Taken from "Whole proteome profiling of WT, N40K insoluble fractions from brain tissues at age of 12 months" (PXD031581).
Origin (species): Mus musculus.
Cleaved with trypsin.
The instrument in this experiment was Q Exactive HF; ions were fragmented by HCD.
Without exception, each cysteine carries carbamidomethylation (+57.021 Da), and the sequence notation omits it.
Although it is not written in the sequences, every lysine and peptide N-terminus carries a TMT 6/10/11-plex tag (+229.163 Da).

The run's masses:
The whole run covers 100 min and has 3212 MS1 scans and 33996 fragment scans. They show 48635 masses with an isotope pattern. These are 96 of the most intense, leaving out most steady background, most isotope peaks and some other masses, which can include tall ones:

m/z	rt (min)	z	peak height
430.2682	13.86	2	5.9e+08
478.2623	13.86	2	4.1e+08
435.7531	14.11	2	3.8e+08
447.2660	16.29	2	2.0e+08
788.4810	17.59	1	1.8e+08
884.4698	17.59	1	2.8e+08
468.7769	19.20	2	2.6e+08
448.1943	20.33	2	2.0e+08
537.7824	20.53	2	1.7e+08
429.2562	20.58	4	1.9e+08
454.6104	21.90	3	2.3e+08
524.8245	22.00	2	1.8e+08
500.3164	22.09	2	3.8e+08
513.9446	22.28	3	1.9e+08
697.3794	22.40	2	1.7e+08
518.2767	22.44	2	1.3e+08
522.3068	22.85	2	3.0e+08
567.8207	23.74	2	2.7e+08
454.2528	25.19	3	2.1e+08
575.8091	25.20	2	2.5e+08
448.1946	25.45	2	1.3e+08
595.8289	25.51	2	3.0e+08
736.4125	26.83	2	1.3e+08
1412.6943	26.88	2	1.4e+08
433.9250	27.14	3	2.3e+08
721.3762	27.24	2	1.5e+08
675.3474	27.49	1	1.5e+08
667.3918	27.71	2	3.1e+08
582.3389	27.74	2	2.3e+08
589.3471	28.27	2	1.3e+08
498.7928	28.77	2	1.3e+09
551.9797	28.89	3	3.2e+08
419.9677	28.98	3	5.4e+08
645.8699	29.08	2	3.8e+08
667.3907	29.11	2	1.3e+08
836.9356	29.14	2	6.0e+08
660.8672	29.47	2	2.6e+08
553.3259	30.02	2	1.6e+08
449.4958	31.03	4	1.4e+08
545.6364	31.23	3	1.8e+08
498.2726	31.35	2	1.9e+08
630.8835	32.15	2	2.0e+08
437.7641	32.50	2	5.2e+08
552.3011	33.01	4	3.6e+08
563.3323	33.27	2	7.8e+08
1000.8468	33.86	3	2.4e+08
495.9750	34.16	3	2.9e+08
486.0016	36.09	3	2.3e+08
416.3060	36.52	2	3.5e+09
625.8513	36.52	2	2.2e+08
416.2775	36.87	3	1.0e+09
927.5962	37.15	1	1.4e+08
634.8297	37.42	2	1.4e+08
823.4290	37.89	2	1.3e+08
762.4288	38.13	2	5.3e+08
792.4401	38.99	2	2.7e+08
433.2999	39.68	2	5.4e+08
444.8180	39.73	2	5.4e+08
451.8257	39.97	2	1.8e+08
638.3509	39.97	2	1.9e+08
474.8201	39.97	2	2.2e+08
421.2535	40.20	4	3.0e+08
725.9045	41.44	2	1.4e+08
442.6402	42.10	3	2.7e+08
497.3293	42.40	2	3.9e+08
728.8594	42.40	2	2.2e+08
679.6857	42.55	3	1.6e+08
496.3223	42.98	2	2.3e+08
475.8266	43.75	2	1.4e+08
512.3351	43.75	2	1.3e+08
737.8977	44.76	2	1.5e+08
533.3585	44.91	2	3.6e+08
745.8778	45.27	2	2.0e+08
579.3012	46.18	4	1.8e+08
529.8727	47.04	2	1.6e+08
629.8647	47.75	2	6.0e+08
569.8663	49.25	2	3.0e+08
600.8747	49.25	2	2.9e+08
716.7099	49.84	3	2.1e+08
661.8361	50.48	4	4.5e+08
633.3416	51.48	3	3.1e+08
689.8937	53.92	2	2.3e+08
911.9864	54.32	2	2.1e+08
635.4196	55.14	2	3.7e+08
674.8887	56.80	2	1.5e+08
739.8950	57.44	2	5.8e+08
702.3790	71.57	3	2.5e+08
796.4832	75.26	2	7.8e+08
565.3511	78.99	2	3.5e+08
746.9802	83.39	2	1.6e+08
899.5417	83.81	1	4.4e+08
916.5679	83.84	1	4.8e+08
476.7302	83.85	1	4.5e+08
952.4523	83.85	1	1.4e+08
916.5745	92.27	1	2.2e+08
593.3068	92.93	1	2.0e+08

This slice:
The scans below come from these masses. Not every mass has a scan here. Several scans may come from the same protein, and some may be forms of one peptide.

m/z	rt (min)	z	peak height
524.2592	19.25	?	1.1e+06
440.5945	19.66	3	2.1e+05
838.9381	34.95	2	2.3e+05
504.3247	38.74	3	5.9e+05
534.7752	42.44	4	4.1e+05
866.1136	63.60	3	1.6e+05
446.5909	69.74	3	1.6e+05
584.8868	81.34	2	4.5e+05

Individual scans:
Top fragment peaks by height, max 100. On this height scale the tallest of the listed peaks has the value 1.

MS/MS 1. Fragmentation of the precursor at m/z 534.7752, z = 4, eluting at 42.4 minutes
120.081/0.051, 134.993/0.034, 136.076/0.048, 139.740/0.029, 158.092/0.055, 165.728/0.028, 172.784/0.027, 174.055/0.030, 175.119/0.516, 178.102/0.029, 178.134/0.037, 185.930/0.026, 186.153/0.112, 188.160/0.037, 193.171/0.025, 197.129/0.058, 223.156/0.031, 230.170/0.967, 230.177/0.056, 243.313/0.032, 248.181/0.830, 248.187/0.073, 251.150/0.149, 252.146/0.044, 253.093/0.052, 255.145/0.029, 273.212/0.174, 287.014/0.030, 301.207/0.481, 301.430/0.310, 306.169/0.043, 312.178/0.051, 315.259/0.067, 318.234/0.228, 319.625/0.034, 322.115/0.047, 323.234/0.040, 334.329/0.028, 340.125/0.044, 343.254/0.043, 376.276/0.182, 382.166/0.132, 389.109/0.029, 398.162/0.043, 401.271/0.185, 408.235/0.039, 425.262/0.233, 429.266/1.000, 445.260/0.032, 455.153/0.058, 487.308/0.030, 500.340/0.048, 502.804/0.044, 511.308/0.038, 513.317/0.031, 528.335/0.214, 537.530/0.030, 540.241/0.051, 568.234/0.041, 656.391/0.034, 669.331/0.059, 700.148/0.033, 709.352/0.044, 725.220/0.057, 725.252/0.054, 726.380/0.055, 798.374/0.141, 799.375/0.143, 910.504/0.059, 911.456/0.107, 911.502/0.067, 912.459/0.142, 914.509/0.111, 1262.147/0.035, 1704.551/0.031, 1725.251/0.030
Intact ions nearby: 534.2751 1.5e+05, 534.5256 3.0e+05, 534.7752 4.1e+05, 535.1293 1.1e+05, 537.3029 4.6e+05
Interpreted peaks: nothing assigned
Candidates, best first: unassigned

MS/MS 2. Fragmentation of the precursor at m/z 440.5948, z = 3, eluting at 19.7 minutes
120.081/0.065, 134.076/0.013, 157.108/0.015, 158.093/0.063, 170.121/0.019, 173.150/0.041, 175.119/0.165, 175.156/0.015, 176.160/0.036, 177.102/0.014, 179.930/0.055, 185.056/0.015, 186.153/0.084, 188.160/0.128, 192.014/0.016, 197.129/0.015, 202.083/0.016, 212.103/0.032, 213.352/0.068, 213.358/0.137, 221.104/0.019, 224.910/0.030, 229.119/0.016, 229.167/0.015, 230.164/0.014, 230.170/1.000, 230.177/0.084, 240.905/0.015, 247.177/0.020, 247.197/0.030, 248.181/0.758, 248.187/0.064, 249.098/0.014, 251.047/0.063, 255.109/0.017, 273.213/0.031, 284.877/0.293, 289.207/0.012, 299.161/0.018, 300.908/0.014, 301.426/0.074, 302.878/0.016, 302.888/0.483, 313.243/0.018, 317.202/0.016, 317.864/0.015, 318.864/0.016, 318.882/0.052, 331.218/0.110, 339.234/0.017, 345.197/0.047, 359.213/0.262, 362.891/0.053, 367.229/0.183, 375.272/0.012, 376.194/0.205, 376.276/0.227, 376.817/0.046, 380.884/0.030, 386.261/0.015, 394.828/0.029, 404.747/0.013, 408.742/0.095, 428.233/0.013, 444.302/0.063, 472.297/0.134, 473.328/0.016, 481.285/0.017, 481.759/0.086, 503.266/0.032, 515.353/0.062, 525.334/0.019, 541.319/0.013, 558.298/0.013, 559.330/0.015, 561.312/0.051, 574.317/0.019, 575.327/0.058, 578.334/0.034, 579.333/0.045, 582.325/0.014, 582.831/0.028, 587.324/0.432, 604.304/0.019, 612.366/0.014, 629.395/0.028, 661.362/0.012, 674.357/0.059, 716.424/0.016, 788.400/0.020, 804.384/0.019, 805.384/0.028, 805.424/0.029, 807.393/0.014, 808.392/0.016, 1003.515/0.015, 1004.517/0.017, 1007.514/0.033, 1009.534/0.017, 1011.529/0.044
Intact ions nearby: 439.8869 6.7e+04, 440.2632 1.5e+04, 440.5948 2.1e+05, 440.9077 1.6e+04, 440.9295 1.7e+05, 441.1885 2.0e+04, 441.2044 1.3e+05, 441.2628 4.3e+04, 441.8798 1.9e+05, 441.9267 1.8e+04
Interpreted peaks: 376.276: y(1)+; 367.229: y(4)++; 481.285: y(6)++; 359.213: b(1)+; 472.297: b(2)+; 587.324: b(3)+; 674.357: b(4)+; 788.400: b(5)+; 515.353: y(2)-NH3+; 629.395: y(3)-NH3+; 716.424: y(4)-NH3+; 331.218: a(1)+; 444.302: a(2)+; 559.330: a(3)+; 230.170: tag ion
Candidates, best first:
- ELDSNRK, probability 85%

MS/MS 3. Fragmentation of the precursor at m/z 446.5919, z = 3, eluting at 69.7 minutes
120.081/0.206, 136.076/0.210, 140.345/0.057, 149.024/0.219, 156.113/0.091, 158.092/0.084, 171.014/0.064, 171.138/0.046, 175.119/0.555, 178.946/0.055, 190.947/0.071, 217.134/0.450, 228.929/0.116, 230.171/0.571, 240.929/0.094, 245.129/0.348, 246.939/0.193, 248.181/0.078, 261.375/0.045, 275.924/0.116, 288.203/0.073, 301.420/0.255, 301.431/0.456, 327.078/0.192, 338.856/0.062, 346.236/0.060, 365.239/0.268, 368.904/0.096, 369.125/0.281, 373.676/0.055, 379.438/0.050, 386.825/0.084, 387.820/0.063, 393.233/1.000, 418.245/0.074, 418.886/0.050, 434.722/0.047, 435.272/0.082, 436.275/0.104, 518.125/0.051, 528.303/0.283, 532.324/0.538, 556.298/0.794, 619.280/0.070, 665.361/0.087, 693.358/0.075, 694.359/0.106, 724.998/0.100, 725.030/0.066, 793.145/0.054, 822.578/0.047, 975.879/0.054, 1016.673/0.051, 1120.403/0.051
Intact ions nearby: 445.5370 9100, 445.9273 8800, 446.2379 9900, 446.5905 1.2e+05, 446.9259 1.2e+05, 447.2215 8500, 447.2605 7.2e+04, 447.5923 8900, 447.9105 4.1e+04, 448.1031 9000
Interpreted peaks: 175.119: y(1)+; 288.203: y(2)+; 435.272: y(3)+; 532.324: y(4)+; 393.233: b(1)+; 556.298: b(2)+; 693.358: b(3)+; 158.092: y(1)-NH3+; 418.245: y(3)-NH3+; 365.239: a(1)+; 528.303: a(2)+; 665.361: a(3)+; 217.134: internal-PF-CO; 245.129: internal-PF; 120.081: imm F; 136.076: imm Y; 230.171: tag ion
Candidates, best first:
- YYHLPFLR, probability 99%

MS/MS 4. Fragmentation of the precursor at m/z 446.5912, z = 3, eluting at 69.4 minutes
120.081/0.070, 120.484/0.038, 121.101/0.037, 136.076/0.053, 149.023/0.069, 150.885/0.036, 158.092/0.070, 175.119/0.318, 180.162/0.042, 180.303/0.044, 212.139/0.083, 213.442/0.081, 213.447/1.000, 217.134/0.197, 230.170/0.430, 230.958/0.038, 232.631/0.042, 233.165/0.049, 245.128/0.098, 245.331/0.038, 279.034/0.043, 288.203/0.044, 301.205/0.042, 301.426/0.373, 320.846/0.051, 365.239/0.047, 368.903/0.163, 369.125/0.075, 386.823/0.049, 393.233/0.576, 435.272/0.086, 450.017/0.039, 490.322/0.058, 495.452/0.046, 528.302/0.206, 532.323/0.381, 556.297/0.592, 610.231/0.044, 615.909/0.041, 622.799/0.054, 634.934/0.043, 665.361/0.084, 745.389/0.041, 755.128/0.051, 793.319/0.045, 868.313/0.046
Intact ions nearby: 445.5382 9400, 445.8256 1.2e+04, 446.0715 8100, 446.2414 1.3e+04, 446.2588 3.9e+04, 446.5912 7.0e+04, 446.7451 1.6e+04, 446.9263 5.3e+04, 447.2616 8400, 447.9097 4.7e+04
Same precursor as scan 3 and at about the same time. Recurring here: that scan's b(1)+, b(2)+, y(1)+, y(2)+, y(3)+ and y(4)+.
Interpreted peaks: 175.119: y(1)+; 288.203: y(2)+; 435.272: y(3)+; 532.323: y(4)+; 393.233: b(1)+; 556.297: b(2)+; 158.092: y(1)-NH3+; 365.239: a(1)+; 528.302: a(2)+; 665.361: a(3)+; 217.134: internal-PF-CO; 245.128: internal-PF; 120.081: imm F; 136.076: imm Y; 230.170: tag ion
Candidates, best first:
- YYHLPFLR, probability 99%

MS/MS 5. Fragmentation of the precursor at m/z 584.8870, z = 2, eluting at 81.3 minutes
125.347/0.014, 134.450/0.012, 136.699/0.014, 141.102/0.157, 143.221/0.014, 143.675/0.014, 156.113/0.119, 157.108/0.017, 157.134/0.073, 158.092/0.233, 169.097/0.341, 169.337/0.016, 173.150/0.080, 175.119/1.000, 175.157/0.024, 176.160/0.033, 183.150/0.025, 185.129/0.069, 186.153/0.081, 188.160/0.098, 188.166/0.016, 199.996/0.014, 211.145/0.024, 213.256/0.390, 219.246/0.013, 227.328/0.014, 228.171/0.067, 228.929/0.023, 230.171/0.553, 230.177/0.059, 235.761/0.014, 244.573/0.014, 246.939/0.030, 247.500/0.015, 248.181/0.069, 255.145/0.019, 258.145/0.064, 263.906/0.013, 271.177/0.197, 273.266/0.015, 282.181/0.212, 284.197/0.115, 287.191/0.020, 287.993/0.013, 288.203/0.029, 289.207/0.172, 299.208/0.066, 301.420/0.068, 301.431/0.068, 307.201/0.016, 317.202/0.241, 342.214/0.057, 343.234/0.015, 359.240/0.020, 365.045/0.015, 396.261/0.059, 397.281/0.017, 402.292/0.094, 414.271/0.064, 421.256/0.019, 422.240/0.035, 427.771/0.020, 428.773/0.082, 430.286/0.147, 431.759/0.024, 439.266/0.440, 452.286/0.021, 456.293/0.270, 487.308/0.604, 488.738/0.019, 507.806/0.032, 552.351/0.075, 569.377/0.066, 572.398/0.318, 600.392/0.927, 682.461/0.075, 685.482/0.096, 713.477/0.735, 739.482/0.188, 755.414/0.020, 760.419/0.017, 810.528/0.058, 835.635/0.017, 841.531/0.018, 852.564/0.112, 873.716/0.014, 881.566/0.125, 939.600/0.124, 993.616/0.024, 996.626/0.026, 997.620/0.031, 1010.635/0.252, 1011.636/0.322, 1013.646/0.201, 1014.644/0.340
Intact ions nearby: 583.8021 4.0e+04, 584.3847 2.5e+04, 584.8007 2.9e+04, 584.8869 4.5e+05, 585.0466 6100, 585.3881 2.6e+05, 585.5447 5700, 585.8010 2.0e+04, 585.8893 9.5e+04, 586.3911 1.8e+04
Interpreted peaks: 175.119: y(1)+; 288.203: y(2)+; 359.240: y(3)+; 456.293: y(4)+; 569.377: y(5)+; 682.461: y(6)+; 739.482: y(7)+; 852.564: y(8)+; 317.202: b(1)+; 430.286: b(2)+; 487.308: b(3)+; 600.392: b(4)+; 713.477: b(5)+; 810.528: b(6)+; 881.566: b(7)+; 157.108: y(1)-H2O+; 158.092: y(1)-NH3+; 271.177: y(2)-NH3+; 342.214: y(3)-NH3+; 439.266: y(4)-NH3+; 552.351: y(5)-NH3+; 289.207: a(1)+; 402.292: a(2)+; 572.398: a(4)+; 685.482: a(5)+; 141.102: internal-PA-CO; 157.134: internal-AL-CO; 169.097: internal-PA; 183.150: internal-LP-CO; 185.129: internal-AL; 211.145: internal-LP; 282.181: internal-LPA; 284.197: internal-LGL; 397.281: internal-LGLL; 230.171: tag ion
Candidates, best first:
- SLGLLPALR, probability 99%

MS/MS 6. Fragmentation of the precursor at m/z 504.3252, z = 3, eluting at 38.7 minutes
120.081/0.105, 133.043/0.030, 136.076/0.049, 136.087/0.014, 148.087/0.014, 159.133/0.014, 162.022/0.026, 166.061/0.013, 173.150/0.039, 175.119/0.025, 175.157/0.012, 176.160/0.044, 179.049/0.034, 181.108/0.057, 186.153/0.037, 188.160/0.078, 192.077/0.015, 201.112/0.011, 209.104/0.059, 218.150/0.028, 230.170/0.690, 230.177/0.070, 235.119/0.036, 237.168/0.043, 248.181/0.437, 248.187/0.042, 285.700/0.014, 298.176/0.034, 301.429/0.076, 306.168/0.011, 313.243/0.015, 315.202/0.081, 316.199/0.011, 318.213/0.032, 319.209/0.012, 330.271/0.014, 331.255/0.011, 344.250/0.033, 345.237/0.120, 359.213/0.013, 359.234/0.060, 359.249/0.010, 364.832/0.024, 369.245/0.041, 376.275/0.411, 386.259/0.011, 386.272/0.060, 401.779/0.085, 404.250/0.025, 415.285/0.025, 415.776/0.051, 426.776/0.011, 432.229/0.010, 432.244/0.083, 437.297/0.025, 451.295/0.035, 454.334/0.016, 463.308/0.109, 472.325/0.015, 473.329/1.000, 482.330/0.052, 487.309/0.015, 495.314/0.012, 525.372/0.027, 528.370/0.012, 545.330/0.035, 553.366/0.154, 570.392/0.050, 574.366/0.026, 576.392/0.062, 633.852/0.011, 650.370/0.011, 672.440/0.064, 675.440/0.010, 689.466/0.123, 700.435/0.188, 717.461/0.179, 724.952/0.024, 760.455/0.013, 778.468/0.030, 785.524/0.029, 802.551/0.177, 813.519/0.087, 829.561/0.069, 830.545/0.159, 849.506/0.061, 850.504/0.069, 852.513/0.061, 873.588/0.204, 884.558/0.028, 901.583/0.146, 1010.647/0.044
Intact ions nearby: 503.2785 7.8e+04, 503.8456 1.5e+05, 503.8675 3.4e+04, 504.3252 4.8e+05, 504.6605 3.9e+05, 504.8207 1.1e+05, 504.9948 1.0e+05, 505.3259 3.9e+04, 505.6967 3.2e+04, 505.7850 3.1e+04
Interpreted peaks: 376.275: y(1)+; 473.329: y(2)+; 237.168: y(2)++; 386.272: b(1)+; 570.392: b(3)+; 285.700: b(3)++; 717.461: b(4)+; 359.234: b(4)++; 830.545: b(5)+; 415.776: b(5)++; 901.583: b(6)+; 451.295: b(6)++; 359.249: y(1)-NH3+; 482.330: b(2)-NH3+; 553.366: b(3)-NH3+; 700.435: b(4)-NH3+; 813.519: b(5)-NH3+; 884.558: b(6)-NH3+; 689.466: a(4)+; 802.551: a(5)+; 873.588: a(6)+; 181.108: internal-AH-CO; 209.104: internal-AH; 235.119: internal-HP; 120.081: imm F; 230.170: tag ion
Candidates, best first:
- RLAFIAHPK, probability 99%

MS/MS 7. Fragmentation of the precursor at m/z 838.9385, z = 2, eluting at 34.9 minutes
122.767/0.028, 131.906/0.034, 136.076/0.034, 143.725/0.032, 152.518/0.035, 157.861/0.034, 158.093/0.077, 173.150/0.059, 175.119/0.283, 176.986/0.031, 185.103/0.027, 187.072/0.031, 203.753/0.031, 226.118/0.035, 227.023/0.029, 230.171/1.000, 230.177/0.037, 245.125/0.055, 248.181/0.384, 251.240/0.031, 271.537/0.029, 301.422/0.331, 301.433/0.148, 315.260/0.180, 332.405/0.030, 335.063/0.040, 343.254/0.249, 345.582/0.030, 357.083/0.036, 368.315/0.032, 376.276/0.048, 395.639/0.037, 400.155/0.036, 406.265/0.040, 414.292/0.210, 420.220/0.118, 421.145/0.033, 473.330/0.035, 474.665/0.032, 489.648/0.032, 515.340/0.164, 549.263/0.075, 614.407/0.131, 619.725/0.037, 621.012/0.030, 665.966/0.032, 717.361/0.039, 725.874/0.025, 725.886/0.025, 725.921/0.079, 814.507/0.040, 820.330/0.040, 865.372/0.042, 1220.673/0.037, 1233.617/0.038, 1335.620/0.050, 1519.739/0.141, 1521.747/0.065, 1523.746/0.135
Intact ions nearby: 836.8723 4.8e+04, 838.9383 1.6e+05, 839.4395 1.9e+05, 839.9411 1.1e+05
Interpreted peaks: 175.119: y(1)+; 420.220: y(4)+; 549.263: y(5)+; 343.254: b(1)+; 414.292: b(2)+; 515.340: b(3)+; 614.407: b(4)+; 158.093: y(1)-NH3+; 245.125: y(2)-NH3+; 315.260: a(1)+; 230.171: tag ion
Candidates, best first:
- LATVAQGEEESASR, probability 99%

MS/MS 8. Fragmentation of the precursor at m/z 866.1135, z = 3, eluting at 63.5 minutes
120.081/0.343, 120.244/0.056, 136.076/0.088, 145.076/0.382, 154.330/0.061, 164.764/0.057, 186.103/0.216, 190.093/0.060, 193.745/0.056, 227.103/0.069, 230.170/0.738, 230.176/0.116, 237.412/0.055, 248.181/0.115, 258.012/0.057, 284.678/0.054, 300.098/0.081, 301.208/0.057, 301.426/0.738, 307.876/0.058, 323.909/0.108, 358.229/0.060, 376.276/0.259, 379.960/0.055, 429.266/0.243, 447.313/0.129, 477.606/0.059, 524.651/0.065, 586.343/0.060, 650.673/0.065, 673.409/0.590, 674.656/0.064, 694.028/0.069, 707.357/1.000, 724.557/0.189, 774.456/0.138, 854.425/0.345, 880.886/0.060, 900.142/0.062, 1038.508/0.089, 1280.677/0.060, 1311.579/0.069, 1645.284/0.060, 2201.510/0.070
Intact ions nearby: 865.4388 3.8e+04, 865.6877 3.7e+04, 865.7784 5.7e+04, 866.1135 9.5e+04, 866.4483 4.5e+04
Interpreted peaks: nothing assigned
Candidates, best first: no peptide assigned

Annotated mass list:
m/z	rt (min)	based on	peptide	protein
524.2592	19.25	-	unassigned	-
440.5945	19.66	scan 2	ELDSNRK	Gcc2
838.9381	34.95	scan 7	LATVAQGEEESASR	Gcc2
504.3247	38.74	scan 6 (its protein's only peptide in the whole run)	RLAFIAHPK	Rpl29 (rests on one peptide)
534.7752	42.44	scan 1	unassigned	-
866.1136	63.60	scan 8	unassigned	-
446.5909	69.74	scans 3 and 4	YYHLPFLR	Inpp5j
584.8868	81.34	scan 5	SLGLLPALR	Inpp5j

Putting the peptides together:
- Scans 2 and 7: 2 peptides of GRIP and coiled-coil domain-containing protein 2 (Gcc2, Q8CHG3). These scans cover residues 972-978 and 1652-1665 of its 1680 residues.
- Scans 3, 4 and 5: 2 peptides of Phosphatidylinositol 4,5-bisphosphate 5-phosphatase A (Inpp5j, P59644). These scans cover residues 512-519 and 954-962 of its 1003 residues.